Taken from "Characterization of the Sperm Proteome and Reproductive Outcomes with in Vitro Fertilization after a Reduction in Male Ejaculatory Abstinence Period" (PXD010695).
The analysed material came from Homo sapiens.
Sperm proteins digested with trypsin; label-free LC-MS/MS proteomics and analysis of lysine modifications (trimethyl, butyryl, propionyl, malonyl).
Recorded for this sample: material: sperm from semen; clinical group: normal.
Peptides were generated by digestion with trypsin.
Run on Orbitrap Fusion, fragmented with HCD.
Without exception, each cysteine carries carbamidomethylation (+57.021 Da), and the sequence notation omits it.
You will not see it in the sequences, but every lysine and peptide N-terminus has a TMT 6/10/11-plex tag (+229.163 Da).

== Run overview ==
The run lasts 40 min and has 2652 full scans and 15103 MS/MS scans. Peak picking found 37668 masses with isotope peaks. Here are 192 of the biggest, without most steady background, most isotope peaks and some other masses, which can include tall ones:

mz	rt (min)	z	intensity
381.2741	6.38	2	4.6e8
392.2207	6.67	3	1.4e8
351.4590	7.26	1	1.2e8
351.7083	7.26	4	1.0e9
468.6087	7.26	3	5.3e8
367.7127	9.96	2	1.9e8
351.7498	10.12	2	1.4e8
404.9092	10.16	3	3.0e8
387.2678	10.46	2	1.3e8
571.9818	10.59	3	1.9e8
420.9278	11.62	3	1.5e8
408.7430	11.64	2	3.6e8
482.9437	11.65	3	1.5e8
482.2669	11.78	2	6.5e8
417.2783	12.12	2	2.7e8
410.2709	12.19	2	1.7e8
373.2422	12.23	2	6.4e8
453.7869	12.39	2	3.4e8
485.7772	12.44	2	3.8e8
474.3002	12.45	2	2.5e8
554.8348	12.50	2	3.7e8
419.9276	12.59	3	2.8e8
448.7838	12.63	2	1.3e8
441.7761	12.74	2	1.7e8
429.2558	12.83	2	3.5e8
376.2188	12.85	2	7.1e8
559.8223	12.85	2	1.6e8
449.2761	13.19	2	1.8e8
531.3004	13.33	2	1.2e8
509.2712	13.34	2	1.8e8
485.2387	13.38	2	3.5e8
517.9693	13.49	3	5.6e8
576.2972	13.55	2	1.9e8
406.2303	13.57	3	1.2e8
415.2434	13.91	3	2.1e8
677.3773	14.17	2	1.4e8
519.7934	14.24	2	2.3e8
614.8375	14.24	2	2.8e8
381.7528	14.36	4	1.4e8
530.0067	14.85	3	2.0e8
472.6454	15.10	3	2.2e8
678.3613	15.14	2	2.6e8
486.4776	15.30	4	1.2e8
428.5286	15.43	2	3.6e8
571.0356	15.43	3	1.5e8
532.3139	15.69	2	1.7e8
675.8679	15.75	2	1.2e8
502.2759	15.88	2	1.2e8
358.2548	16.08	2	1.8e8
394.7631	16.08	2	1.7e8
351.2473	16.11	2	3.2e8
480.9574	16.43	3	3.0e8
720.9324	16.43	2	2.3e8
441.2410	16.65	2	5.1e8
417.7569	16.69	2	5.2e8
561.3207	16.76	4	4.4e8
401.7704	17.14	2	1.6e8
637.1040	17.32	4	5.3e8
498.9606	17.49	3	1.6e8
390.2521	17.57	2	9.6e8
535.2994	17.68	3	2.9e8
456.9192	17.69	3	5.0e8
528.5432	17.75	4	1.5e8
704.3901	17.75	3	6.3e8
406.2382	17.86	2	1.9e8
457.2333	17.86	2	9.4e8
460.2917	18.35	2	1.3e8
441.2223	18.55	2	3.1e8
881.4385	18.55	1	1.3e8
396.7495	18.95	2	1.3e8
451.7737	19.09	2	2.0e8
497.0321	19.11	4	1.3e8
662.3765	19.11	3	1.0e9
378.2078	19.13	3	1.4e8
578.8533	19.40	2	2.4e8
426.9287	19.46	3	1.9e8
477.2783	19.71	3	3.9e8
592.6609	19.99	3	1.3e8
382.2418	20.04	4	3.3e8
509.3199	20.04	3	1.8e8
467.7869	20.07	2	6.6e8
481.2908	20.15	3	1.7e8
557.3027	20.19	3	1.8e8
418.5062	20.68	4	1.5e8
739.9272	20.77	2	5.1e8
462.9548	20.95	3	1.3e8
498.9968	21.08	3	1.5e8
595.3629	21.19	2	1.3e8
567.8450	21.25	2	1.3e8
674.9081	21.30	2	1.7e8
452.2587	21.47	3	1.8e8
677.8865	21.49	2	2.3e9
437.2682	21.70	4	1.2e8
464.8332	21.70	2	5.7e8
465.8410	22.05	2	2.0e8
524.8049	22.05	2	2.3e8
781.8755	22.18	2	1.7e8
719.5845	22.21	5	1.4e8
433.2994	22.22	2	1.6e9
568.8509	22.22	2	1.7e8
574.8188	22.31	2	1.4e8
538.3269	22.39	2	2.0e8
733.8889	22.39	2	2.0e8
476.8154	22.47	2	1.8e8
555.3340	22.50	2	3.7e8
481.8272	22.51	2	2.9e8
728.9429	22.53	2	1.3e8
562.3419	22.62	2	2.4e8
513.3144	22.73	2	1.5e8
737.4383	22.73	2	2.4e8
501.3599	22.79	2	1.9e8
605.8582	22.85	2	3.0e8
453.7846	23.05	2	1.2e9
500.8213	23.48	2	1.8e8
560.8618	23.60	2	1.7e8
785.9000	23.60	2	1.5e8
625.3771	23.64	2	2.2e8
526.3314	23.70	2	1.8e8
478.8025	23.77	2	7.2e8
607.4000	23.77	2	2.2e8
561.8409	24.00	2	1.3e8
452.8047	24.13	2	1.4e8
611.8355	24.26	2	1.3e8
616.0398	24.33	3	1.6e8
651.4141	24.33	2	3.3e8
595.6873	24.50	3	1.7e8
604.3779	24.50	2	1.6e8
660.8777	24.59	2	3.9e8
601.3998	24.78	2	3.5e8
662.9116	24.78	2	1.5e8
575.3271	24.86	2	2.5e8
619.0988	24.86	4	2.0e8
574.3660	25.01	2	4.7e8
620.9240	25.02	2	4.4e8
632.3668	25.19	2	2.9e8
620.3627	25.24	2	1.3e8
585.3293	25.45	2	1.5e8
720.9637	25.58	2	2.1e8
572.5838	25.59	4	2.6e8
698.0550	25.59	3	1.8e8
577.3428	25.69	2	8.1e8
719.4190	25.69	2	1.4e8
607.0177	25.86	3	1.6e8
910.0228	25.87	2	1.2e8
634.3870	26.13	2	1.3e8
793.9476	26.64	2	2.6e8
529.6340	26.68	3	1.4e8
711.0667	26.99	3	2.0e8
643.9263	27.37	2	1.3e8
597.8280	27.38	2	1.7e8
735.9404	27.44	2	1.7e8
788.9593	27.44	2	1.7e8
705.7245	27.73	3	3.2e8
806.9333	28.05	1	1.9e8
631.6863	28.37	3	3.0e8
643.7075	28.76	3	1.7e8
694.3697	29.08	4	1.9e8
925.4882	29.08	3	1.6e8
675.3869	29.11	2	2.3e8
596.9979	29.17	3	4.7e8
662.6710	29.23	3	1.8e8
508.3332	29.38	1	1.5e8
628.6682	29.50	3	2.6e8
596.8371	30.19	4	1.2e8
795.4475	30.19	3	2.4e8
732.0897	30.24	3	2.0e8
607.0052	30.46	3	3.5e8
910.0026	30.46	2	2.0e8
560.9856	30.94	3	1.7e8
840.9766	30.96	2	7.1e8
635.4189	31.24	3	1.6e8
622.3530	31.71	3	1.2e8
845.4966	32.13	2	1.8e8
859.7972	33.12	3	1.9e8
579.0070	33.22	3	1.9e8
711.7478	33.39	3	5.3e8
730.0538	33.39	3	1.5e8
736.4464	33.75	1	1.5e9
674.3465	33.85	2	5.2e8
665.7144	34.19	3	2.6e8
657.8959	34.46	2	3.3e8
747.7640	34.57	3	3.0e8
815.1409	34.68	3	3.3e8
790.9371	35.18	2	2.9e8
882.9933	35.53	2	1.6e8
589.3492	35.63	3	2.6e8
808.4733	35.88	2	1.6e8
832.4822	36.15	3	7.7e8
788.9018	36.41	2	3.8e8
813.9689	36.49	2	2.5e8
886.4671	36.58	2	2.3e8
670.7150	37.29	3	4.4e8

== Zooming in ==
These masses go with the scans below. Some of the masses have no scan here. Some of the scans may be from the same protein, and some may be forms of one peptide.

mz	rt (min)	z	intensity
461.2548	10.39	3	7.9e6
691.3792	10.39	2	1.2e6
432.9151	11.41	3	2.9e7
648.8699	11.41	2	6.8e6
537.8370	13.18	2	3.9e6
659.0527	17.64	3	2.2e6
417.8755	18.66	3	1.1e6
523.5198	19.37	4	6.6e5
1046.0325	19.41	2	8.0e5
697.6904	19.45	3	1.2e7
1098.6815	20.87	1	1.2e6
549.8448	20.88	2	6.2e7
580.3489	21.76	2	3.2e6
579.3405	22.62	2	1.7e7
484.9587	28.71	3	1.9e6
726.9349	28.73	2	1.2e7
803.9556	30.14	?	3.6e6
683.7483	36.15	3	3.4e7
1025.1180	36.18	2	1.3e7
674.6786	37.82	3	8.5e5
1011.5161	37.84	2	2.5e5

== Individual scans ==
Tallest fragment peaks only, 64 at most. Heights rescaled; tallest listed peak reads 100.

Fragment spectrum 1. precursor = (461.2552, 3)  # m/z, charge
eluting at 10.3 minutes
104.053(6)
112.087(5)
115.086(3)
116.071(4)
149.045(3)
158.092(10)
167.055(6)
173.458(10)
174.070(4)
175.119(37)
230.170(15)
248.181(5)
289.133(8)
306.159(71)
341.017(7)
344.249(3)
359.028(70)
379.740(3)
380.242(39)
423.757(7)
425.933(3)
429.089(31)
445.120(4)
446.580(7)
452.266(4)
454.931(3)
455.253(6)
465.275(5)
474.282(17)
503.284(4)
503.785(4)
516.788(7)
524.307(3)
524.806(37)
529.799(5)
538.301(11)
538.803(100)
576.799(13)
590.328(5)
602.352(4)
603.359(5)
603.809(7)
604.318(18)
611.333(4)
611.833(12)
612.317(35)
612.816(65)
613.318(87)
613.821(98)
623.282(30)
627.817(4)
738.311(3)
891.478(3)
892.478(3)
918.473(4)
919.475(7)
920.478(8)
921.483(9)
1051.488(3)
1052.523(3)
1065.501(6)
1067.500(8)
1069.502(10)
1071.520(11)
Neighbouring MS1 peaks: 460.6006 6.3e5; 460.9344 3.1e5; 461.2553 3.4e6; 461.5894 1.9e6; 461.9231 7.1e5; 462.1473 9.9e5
Shortlist:
1. GKDSTEMR | 0.99
Source protein: Importin subunit alpha-1 (KPNA2, P52292)
Identified fragments: 104.053 -> immonium M; 112.087 -> immonium R-NH3; 158.092 -> y1-NH3; 175.119 -> y1; 230.170 -> intact tag; 289.133 -> y2-NH3; 306.159 -> y2; 380.242 -> b3++; 423.757 -> b4++; 455.253 -> p-H2O+++; 465.275 -> b5-H2O++; 474.282 -> b5++; 529.799 -> b6-H2O++; 538.803 -> b6++; 604.318 -> b7++; 623.282 -> y5; 738.311 -> y6

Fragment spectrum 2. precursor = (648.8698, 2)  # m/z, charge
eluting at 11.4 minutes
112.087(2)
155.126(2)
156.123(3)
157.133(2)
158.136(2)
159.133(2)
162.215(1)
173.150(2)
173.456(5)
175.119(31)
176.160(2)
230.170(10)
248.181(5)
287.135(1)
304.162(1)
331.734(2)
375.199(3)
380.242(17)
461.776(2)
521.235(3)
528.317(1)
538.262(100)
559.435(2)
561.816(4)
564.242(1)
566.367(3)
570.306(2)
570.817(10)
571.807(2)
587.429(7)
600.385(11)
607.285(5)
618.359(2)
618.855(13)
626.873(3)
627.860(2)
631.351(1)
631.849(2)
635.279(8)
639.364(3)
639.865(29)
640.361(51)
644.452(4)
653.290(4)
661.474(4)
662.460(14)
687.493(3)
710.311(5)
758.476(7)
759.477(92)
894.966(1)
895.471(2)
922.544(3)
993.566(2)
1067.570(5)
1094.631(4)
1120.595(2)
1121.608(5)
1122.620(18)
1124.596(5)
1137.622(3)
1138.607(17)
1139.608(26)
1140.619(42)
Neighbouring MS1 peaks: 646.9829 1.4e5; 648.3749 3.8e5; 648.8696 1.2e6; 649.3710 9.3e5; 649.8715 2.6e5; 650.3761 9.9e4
Shortlist:
1. KGN(deam)YAER | 0.99
Source protein: Histone H2A type 1-A (H2AC1, Q96QV6) (or a close relative)
Identified fragments: 112.087 -> immonium R-NH3; 175.119 -> y1; 230.170 -> intact tag; 287.135 -> y2-NH3; 304.162 -> y2; 375.199 -> y3; 461.776 -> b4++; 521.235 -> y4-NH3; 538.262 -> y4; 559.435 -> a1; 561.816 -> b6++; 587.429 -> b1; 635.279 -> y5-H2O; 639.865 -> p-H2O++; 640.361 -> p-NH3++; 644.452 -> b2; 653.290 -> y5; 710.311 -> y6; 759.477 -> b3; 922.544 -> b4; 1094.631 -> a6; 1122.620 -> b6

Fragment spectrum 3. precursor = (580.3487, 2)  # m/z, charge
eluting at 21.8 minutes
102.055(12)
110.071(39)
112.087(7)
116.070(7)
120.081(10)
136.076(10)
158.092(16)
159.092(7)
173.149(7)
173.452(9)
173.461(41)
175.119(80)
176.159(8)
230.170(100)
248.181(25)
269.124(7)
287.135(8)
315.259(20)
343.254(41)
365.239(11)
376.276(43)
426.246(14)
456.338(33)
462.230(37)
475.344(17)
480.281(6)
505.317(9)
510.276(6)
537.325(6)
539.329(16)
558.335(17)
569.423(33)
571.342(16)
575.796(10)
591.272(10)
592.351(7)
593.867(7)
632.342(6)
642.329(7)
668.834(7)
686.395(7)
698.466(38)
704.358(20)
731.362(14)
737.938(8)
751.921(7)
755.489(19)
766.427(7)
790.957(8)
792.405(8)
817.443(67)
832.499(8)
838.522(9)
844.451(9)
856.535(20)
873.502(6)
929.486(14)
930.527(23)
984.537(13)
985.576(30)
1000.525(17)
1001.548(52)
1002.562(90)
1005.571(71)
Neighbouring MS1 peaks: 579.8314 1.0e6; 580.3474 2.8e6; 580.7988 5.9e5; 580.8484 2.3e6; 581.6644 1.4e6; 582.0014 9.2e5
Shortlist:
1. IILEGTER | 0.99
Source protein: Guanine nucleotide exchange factor C9orf72 (C9orf72, Q96LT7)
Identified fragments: 102.055 -> immonium E; 112.087 -> immonium R-NH3; 158.092 -> y1-NH3; 175.119 -> y1; 230.170 -> intact tag; 287.135 -> y2-NH3; 315.259 -> a1; 343.254 -> b1; 456.338 -> b2; 462.230 -> y4; 569.423 -> b3; 571.342 -> p-H2O++; 591.272 -> y5; 698.466 -> b4; 704.358 -> y6; 755.489 -> b5; 817.443 -> y7; 838.522 -> b6-H2O; 856.535 -> b6; 985.576 -> b7

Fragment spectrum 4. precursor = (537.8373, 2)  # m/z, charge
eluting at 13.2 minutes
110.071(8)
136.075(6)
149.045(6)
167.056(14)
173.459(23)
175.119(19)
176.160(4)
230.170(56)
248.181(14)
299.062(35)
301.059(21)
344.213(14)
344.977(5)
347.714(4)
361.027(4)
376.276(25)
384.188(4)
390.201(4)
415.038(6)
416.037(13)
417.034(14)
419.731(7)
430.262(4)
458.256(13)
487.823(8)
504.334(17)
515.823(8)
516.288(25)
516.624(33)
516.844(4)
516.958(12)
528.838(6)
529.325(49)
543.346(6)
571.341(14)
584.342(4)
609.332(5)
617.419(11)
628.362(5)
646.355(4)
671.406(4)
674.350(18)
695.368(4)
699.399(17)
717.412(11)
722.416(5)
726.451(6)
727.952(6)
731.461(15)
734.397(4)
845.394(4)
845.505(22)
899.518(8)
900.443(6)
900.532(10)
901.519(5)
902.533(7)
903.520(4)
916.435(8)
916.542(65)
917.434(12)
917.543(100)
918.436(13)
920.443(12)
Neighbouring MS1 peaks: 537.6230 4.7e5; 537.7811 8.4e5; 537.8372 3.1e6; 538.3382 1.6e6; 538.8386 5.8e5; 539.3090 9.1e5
Shortlist:
1. GGNIGAK | 0.95
Source protein: Peroxisomal multifunctional enzyme type 2 (HSD17B4, P51659)
Identified fragments: 230.170 -> intact tag; 344.213 -> b2; 376.276 -> y1; 430.262 -> a3; 458.256 -> b3; 504.334 -> y3; 529.325 -> p-NH3++; 543.346 -> a4; 571.341 -> b4; 617.419 -> y4; 628.362 -> b5; 671.406 -> a6; 699.399 -> b6; 731.461 -> y5

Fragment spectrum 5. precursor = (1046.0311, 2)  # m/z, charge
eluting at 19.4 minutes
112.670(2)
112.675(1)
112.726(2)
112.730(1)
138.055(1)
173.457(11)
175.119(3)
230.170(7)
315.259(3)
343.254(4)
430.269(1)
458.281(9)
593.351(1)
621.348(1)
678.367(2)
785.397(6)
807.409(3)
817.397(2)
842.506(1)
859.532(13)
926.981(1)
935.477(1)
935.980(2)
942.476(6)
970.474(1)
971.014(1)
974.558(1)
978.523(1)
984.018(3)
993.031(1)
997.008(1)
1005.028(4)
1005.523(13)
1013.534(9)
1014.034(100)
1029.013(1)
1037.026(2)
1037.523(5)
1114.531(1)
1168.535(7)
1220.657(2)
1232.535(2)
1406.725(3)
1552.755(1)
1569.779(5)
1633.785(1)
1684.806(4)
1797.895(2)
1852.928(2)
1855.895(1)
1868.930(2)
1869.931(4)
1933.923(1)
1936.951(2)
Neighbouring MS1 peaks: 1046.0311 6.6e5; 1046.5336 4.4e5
Shortlist:
1. IDYGEYM(ox)DKNNVR | 0.99
Source protein: Single-stranded DNA-binding protein, mitochondrial (SSBP1, Q04837)
Identified fragments: 175.119 -> y1; 230.170 -> intact tag; 315.259 -> a1; 343.254 -> b1; 458.281 -> b2; 593.351 -> a3; 621.348 -> b3; 678.367 -> b4; 785.397 -> y11-CH4SO++; 807.409 -> b5; 817.397 -> y11++; 842.506 -> y5-NH3; 859.532 -> y5; 942.476 -> a6; 970.474 -> b6; 974.558 -> y6; 1014.034 -> p-CH4SO++; 1037.026 -> p-H2O++; 1037.523 -> p-NH3++; 1168.535 -> b8-CH4SO; 1220.657 -> y8-CH4SO; 1232.535 -> b8; 1406.725 -> y10-CH4SO; 1569.779 -> y11-CH4SO; 1633.785 -> y11; 1684.806 -> y12-CH4SO

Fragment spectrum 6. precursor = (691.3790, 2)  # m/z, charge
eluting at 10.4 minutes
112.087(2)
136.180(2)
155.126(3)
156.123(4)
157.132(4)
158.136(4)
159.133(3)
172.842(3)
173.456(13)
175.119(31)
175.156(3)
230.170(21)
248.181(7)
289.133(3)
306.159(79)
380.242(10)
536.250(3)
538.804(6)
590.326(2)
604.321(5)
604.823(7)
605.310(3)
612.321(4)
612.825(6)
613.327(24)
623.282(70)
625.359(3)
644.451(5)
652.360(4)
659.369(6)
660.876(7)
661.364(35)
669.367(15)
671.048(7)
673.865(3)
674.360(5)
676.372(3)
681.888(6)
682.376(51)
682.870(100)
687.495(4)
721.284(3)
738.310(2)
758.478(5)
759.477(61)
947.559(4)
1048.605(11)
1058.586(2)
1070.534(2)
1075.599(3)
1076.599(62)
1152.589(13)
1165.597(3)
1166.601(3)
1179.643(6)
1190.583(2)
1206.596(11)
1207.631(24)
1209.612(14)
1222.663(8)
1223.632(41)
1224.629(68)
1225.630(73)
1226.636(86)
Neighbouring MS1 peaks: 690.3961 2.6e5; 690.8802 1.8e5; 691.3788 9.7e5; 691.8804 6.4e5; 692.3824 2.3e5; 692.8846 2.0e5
The same neutral mass as scan 1, at another charge and at about the same time. The peaks in common include that scan's b6++, b7++, y1, y2, y5 and y6.
Shortlist:
1. GKDSTEMR | 0.99
Source protein: Importin subunit alpha-1 (KPNA2, P52292)
Identified fragments: 112.087 -> immonium R-NH3; 175.119 -> y1; 230.170 -> intact tag; 289.133 -> y2-NH3; 306.159 -> y2; 536.250 -> y4; 538.804 -> b6++; 604.321 -> b7++; 604.823 -> b7++ isotope; 623.282 -> y5; 644.451 -> b2; 682.376 -> p-H2O++; 682.870 -> p-NH3++; 721.284 -> y6-NH3; 738.310 -> y6; 759.477 -> b3; 947.559 -> b5; 1048.605 -> a6; 1058.586 -> b6-H2O; 1076.599 -> b6; 1179.643 -> a7; 1207.631 -> b7

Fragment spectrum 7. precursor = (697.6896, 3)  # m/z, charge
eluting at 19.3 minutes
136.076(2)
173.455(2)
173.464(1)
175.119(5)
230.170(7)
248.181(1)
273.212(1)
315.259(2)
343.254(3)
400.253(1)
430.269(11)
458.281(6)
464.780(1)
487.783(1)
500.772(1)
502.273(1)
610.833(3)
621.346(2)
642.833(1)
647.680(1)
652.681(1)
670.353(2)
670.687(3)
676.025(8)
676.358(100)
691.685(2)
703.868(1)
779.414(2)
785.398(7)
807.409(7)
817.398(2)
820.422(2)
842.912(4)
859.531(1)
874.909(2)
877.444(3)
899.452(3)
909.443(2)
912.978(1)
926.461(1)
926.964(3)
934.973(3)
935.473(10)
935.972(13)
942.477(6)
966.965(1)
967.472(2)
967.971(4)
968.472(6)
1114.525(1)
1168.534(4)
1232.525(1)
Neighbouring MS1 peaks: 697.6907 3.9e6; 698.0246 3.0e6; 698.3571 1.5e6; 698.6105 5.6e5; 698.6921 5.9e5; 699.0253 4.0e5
Same neutral mass as scan 5, in a different charge state and at about the same time. Shared peaks include scan 5's b1, b2, b3, b5, b8, y1, y5 and y11++.
Shortlist:
1. IDYGEYM(ox)DKNNVR | 0.99
Source protein: Single-stranded DNA-binding protein, mitochondrial (SSBP1, Q04837)
Identified fragments: 136.076 -> immonium Y; 175.119 -> y1; 230.170 -> intact tag; 315.259 -> a1; 343.254 -> b1; 430.269 -> y5++; 458.281 -> b2; 487.783 -> y6++; 502.273 -> y4; 610.833 -> y8-CH4SO++; 621.346 -> b3; 642.833 -> y8++; 676.358 -> p-CH4SO+++; 691.685 -> p-H2O+++; 779.414 -> a5; 785.398 -> y11-CH4SO++; 807.409 -> b5; 817.398 -> y11++; 842.912 -> y12-CH4SO++; 859.531 -> y5; 874.909 -> y12++; 909.443 -> b11++; 1168.534 -> b8-CH4SO; 1232.525 -> b8

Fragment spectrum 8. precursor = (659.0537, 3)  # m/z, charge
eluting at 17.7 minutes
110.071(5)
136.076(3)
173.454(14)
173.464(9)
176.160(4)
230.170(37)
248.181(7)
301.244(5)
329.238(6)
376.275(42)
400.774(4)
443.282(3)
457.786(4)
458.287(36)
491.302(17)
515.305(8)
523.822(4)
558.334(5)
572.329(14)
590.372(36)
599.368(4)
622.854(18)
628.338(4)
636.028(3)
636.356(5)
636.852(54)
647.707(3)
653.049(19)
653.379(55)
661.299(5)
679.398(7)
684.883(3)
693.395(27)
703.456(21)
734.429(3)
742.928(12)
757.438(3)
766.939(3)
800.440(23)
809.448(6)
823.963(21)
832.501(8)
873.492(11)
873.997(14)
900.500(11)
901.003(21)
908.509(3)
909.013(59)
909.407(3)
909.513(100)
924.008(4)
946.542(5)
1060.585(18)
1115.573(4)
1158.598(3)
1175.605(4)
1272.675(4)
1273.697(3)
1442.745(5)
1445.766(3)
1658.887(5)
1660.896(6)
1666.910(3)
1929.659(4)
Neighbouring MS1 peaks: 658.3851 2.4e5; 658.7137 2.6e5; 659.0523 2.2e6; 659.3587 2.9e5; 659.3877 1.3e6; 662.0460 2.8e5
Shortlist:
1. VNKDNNEIVDK | 0.99
Source protein: Active breakpoint cluster region-related protein (ABR, Q12979)
Identified fragments: 230.170 -> intact tag; 301.244 -> a1; 329.238 -> b1; 376.275 -> y1; 400.774 -> b3++; 443.282 -> b2; 458.287 -> b4++; 491.302 -> y2; 515.305 -> b5++; 572.329 -> b6++; 590.372 -> y3; 628.338 -> b7-NH3++; 636.852 -> b7++; 653.049 -> p-H2O+++; 653.379 -> p-NH3+++; 684.883 -> b8-NH3++; 693.395 -> b8++; 703.456 -> y4; 742.928 -> b9++; 766.939 -> y9++; 800.440 -> b10++; 823.963 -> y10++; 832.501 -> y5; 946.542 -> y6; 1060.585 -> y7; 1175.605 -> y8

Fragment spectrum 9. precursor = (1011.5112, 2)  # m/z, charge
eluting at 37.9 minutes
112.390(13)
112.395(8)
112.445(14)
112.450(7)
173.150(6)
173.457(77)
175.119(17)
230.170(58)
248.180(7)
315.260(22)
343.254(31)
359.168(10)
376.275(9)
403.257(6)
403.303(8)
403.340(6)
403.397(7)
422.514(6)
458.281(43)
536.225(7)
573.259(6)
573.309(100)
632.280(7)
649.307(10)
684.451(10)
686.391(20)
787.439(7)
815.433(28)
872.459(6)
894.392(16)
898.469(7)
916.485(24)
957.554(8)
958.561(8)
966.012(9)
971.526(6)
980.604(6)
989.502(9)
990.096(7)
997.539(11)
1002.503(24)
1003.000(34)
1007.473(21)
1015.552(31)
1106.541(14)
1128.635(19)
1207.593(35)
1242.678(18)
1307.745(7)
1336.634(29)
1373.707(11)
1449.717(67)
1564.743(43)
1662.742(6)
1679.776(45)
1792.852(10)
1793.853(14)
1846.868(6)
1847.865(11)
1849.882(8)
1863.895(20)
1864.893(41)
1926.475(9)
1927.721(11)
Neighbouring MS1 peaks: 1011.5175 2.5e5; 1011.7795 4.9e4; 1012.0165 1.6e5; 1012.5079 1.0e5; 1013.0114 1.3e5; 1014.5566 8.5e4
Shortlist:
1. IDDIETVINMLCNSR | 0.99
Source protein: Sperm equatorial segment protein 1 (SPESP1, Q6UW49)
Identified fragments: 175.119 -> y1; 230.170 -> intact tag; 315.260 -> a1; 343.254 -> b1; 359.168 -> y3-NH3; 458.281 -> b2; 536.225 -> y4; 573.309 -> b3; 632.280 -> y5-NH3; 649.307 -> y5; 686.391 -> b4; 787.439 -> a5; 815.433 -> b5; 894.392 -> y7; 898.469 -> b6-H2O; 916.485 -> b6; 997.539 -> b7-H2O; 1002.503 -> p-H2O++; 1003.000 -> p-NH3++; 1007.473 -> y8; 1015.552 -> b7; 1106.541 -> y9; 1128.635 -> b8; 1207.593 -> y10; 1242.678 -> b9; 1336.634 -> y11; 1373.707 -> b10; 1449.717 -> y12; 1564.743 -> y13; 1662.742 -> y14-NH3; 1679.776 -> y14

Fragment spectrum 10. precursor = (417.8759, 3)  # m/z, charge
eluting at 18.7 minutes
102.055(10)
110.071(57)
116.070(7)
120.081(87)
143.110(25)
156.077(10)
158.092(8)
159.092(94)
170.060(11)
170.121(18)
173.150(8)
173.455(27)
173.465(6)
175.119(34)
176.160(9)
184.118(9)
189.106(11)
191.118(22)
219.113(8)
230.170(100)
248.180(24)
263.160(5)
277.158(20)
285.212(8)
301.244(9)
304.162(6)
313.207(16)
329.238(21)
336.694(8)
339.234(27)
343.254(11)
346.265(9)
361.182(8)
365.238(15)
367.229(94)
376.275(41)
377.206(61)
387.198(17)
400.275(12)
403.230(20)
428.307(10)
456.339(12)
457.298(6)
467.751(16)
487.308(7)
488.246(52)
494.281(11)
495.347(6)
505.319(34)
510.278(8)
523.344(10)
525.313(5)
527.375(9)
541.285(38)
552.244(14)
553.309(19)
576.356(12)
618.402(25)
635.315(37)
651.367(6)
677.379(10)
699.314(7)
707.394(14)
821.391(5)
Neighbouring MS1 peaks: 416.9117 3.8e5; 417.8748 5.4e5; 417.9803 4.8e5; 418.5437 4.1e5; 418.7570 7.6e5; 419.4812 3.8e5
Shortlist:
1. HWFTM(ox)ER | 0.98
Source protein: V-type proton ATPase subunit S1 (ATP6AP1, Q15904)
Identified fragments: 102.055 -> immonium E; 110.071 -> immonium H; 120.081 -> immonium F; 158.092 -> y1-NH3; 159.092 -> immonium W; 175.119 -> y1; 184.118 -> b1++; 230.170 -> intact tag; 277.158 -> b2++; 304.162 -> y2; 339.234 -> a1; 367.229 -> b1; 387.198 -> y3-CH4SO; 488.246 -> y4-CH4SO; 525.313 -> a2; 552.244 -> y4; 553.309 -> b2; 635.315 -> y5-CH4SO; 699.314 -> y5; 821.391 -> y6-CH4SO

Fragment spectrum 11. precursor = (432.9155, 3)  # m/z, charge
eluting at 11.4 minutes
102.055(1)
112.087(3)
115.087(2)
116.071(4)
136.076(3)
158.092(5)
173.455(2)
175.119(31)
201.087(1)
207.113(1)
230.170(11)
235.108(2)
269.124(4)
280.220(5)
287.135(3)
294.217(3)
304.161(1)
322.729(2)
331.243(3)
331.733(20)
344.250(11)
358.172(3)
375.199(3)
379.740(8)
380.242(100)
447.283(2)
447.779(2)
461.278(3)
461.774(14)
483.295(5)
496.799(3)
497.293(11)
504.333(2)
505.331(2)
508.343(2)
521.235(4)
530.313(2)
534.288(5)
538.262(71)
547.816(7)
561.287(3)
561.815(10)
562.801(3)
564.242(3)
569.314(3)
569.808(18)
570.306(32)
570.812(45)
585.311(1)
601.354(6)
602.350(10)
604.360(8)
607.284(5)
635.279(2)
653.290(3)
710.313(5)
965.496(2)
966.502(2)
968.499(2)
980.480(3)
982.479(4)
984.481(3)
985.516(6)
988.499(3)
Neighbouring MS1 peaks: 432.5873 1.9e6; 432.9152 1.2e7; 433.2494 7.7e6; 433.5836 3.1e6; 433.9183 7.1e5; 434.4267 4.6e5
The same neutral mass as scan 2, at another charge and at about the same time. The peaks in common include that scan's b4++, b6++, y1, y2, y3, y4, y5 and y6.
Shortlist:
1. KGN(deam)YAER | 0.99
Source protein: Histone H2A type 1-A (H2AC1, Q96QV6) (or a close relative)
Identified fragments: 102.055 -> immonium E; 112.087 -> immonium R-NH3; 136.076 -> immonium Y; 158.092 -> y1-NH3; 175.119 -> y1; 201.087 -> int(AE); 207.113 -> int(YA-CO); 230.170 -> intact tag; 235.108 -> int(YA); 287.135 -> y2-NH3; 294.217 -> b1++; 304.161 -> y2; 322.729 -> b2++; 358.172 -> y3-NH3; 375.199 -> y3; 380.242 -> b3++; 461.774 -> b4++; 497.293 -> b5++; 521.235 -> y4-NH3; 538.262 -> y4; 561.815 -> b6++; 635.279 -> y5-H2O; 653.290 -> y5; 710.313 -> y6

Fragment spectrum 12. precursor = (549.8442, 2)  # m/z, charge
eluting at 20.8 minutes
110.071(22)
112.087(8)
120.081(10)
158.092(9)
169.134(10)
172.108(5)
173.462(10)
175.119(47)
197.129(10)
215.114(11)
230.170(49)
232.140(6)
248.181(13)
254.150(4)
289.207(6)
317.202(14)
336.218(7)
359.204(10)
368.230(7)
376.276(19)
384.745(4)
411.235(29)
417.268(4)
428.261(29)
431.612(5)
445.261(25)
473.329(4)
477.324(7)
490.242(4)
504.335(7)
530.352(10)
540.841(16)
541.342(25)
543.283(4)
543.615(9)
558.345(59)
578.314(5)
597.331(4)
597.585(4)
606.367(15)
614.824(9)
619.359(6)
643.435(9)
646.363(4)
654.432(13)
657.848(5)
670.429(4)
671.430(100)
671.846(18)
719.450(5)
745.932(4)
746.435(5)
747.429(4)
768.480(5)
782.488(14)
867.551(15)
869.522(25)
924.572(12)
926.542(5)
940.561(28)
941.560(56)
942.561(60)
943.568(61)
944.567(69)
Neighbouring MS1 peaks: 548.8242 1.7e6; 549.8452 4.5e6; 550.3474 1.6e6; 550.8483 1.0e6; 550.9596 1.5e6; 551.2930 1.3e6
Shortlist:
1. SQLLPVGR | 0.99
Source protein: Sperm equatorial segment protein 1 (SPESP1, Q6UW49)
Identified fragments: 112.087 -> immonium R-NH3; 158.092 -> y1-NH3; 169.134 -> int(PV-CO); 175.119 -> y1; 197.129 -> int(PV); 215.114 -> y2-NH3; 230.170 -> intact tag; 232.140 -> y2; 254.150 -> int(PVG); 289.207 -> a1; 317.202 -> b1; 411.235 -> y4-NH3; 417.268 -> a2; 428.261 -> y4; 445.261 -> b2; 530.352 -> a3; 540.841 -> p-H2O++; 541.342 -> y5; 558.345 -> b3; 643.435 -> a4; 654.432 -> y6; 671.430 -> b4; 768.480 -> b5; 782.488 -> y7; 867.551 -> b6; 924.572 -> b7

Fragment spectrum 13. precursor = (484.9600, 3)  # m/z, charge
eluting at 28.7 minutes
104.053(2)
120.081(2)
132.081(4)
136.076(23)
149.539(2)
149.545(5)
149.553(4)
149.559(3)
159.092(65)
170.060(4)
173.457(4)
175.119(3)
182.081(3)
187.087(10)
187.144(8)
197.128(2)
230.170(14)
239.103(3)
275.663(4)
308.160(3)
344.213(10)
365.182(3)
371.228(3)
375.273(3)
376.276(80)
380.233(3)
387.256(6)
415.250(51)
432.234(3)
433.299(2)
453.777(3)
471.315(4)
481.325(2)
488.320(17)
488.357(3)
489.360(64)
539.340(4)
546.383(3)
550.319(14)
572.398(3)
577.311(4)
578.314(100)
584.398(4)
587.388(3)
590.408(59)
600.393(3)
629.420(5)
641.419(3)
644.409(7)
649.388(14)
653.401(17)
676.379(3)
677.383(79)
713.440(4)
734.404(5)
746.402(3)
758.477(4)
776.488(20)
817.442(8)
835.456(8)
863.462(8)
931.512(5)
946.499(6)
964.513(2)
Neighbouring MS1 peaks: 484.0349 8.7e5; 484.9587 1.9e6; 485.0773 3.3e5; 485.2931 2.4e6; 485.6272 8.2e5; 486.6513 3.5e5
Shortlist:
1. NAYVWTLK | 0.99
Source protein: Actin-related protein 2/3 complex subunit 1B (ARPC1B, O15143)
Identified fragments: 136.076 -> immonium Y; 159.092 -> immonium W; 230.170 -> intact tag; 344.213 -> b1; 376.276 -> y1; 380.233 -> y4-NH3++; 387.256 -> a2; 415.250 -> b2; 489.360 -> y2; 550.319 -> a3; 572.398 -> y3-H2O; 578.314 -> b3; 590.408 -> y3; 649.388 -> a4; 677.383 -> b4; 758.477 -> y4-H2O; 776.488 -> y4; 863.462 -> b5; 946.499 -> b6-H2O; 964.513 -> b6

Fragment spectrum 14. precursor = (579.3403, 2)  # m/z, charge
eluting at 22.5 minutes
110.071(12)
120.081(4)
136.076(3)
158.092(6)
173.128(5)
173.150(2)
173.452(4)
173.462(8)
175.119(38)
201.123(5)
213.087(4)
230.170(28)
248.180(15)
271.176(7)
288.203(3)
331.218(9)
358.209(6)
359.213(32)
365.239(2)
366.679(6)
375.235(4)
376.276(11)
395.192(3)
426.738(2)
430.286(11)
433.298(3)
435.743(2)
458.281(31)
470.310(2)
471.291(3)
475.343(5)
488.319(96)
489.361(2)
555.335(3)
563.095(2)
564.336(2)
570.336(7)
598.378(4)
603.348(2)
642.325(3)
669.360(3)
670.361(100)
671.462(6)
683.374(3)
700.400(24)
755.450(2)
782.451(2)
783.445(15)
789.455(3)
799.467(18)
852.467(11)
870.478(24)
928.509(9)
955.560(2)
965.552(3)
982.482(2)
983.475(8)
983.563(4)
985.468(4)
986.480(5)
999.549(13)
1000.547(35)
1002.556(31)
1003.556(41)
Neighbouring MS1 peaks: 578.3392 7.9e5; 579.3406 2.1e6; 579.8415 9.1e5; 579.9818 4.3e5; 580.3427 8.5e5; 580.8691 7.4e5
Shortlist:
1. EVPDISIR | 0.99
Source protein: Protein SPMIP7 (SPMIP7, A4D263)
Identified fragments: 158.092 -> y1-NH3; 173.128 -> int(IS-CO); 175.119 -> y1; 201.123 -> int(IS); 213.087 -> int(PD); 230.170 -> intact tag; 271.176 -> y2-NH3; 288.203 -> y2; 331.218 -> a1; 358.209 -> y3-NH3; 359.213 -> b1; 375.235 -> y3; 430.286 -> a2; 458.281 -> b2; 470.310 -> y4-H2O; 471.291 -> y4-NH3; 488.319 -> y4; 555.335 -> b3; 570.336 -> p-H2O++; 603.348 -> y5; 670.361 -> b4; 683.374 -> y6-NH3; 700.400 -> y6; 755.450 -> a5; 783.445 -> b5; 799.467 -> y7; 852.467 -> b6-H2O; 870.478 -> b6; 955.560 -> a7; 965.552 -> b7-H2O; 983.563 -> b7

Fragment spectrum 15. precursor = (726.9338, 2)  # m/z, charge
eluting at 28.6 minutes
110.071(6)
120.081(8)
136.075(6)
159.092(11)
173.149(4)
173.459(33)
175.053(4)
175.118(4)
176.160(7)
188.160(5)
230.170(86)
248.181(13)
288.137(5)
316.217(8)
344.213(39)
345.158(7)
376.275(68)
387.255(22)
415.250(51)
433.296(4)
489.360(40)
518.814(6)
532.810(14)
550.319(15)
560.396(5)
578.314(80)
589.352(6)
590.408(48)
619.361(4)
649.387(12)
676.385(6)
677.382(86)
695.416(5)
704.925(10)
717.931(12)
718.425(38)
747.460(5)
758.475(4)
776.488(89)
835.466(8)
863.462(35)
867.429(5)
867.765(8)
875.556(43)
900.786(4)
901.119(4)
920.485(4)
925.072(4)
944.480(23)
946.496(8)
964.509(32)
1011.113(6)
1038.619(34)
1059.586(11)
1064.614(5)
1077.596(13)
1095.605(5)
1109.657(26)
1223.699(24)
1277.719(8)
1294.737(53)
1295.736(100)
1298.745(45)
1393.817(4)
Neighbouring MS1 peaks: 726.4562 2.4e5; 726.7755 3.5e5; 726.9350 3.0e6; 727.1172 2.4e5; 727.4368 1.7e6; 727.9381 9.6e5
Same neutral mass as scan 13, in a different charge state and at about the same time. Shared peaks include that scan's b3, b4, b5, b6, y1, y2, y3 and y4.
Shortlist:
1. NAYVWTLK | 0.99
Source protein: Actin-related protein 2/3 complex subunit 1B (ARPC1B, O15143)
Identified fragments: 136.075 -> immonium Y; 159.092 -> immonium W; 230.170 -> intact tag; 316.217 -> a1; 344.213 -> b1; 376.275 -> y1; 387.255 -> a2; 415.250 -> b2; 489.360 -> y2; 550.319 -> a3; 578.314 -> b3; 590.408 -> y3; 649.387 -> a4; 677.382 -> b4; 717.931 -> p-H2O++; 718.425 -> p-NH3++; 758.475 -> y4-H2O; 776.488 -> y4; 835.466 -> a5; 863.462 -> b5; 875.556 -> y5; 946.496 -> b6-H2O; 964.509 -> b6; 1038.619 -> y6; 1059.586 -> b7-H2O; 1077.596 -> b7; 1109.657 -> y7

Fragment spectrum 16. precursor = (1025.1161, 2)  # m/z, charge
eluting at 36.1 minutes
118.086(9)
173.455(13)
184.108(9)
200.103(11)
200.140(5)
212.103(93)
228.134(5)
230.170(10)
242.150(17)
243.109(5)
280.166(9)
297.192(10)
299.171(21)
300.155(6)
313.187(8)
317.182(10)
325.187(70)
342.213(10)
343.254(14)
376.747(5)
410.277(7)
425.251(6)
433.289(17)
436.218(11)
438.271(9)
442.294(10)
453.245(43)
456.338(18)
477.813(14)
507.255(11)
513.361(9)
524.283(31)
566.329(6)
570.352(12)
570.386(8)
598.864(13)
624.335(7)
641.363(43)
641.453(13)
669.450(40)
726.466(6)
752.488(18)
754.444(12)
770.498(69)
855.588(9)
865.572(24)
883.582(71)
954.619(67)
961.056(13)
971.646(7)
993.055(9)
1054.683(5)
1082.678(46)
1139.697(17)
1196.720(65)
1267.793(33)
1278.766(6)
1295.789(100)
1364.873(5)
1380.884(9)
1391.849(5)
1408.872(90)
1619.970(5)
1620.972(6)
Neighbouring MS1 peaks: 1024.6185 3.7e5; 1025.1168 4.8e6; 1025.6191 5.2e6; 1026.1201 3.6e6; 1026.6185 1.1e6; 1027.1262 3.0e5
Shortlist:
1. LLGGVTIAQGGVLPNIQAV | 0.99
Source protein: Histone H2A type 1-A (H2AC1, Q96QV6) (or a close relative)
Identified fragments: 118.086 -> y1; 184.108 -> int(PN-CO); 200.103 -> int(AQ); 200.140 -> int(NI-CO); 212.103 -> int(PN); 228.134 -> int(NI); 230.170 -> intact tag; 242.150 -> int(IQ); 243.109 -> int(QGG); 299.171 -> y3-H2O; 300.155 -> y3-NH3; 313.187 -> int(IAQ); 317.182 -> y3; 325.187 -> int(LPN); 343.254 -> b1; 438.271 -> int(LPNI); 453.245 -> int(PNIQ); 456.338 -> b2; 513.361 -> b3; 524.283 -> int(PNIQA); 570.386 -> b4; 624.335 -> y6-NH3; 641.363 -> y6; 641.453 -> a5; 669.450 -> b5; 752.488 -> b6-H2O; 754.444 -> y7; 770.498 -> b6; 855.588 -> a7; 865.572 -> b7-H2O; 883.582 -> b7; 954.619 -> b8; 1054.683 -> a9; 1082.678 -> b9; 1139.697 -> b10; 1196.720 -> b11; 1267.793 -> a12; 1278.766 -> b12-NH3; 1295.789 -> b12; 1380.884 -> a13; 1391.849 -> b13-NH3; 1408.872 -> b13; 1619.970 -> b15; 1620.972 -> b15 isotope

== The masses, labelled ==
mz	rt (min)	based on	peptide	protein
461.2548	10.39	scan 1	GKDSTEMR	KPNA2
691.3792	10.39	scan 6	GKDSTEMR	KPNA2
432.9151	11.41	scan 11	KGN(deam)YAER	H2AC1 (or a close relative)
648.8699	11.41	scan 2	KGN(deam)YAER	H2AC1 (or a close relative)
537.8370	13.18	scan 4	GGNIGAK	HSD17B4
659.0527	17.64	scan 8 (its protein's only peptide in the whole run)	VNKDNNEIVDK	ABR (rests on one peptide)
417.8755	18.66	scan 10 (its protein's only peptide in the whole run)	HWFTM(ox)ER	ATP6AP1 (rests on one peptide)
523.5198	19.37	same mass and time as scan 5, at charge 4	IDYGEYM(ox)DKNNVR	SSBP1
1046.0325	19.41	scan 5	IDYGEYM(ox)DKNNVR	SSBP1
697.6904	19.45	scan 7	IDYGEYM(ox)DKNNVR	SSBP1
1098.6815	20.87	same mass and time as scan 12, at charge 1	SQLLPVGR	SPESP1
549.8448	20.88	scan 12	SQLLPVGR	SPESP1
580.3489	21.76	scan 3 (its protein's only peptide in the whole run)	IILEGTER	C9orf72 (rests on one peptide)
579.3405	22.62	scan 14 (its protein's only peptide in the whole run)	EVPDISIR	SPMIP7 (rests on one peptide)
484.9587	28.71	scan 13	NAYVWTLK	ARPC1B
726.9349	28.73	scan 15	NAYVWTLK	ARPC1B
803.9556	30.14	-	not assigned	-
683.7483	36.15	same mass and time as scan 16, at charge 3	LLGGVTIAQGGVLPNIQAV	H2AC1 (or a close relative)
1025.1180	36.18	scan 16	LLGGVTIAQGGVLPNIQAV	H2AC1 (or a close relative)
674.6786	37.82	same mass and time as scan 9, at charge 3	IDDIETVINMLCNSR	SPESP1
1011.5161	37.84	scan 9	IDDIETVINMLCNSR	SPESP1

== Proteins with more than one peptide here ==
- Scans 2, 11 and 16: 2 peptides of Histone H2A type 1-A (H2AC1, Q96QV6). These scans cover residues 37-43 and 97-115 of its 131 residues. Each could also come from a close relative.
- Scans 9 and 12: 2 peptides of Sperm equatorial segment protein 1 (SPESP1, Q6UW49). These scans cover residues 281-288 and 293-307 of its 350 residues.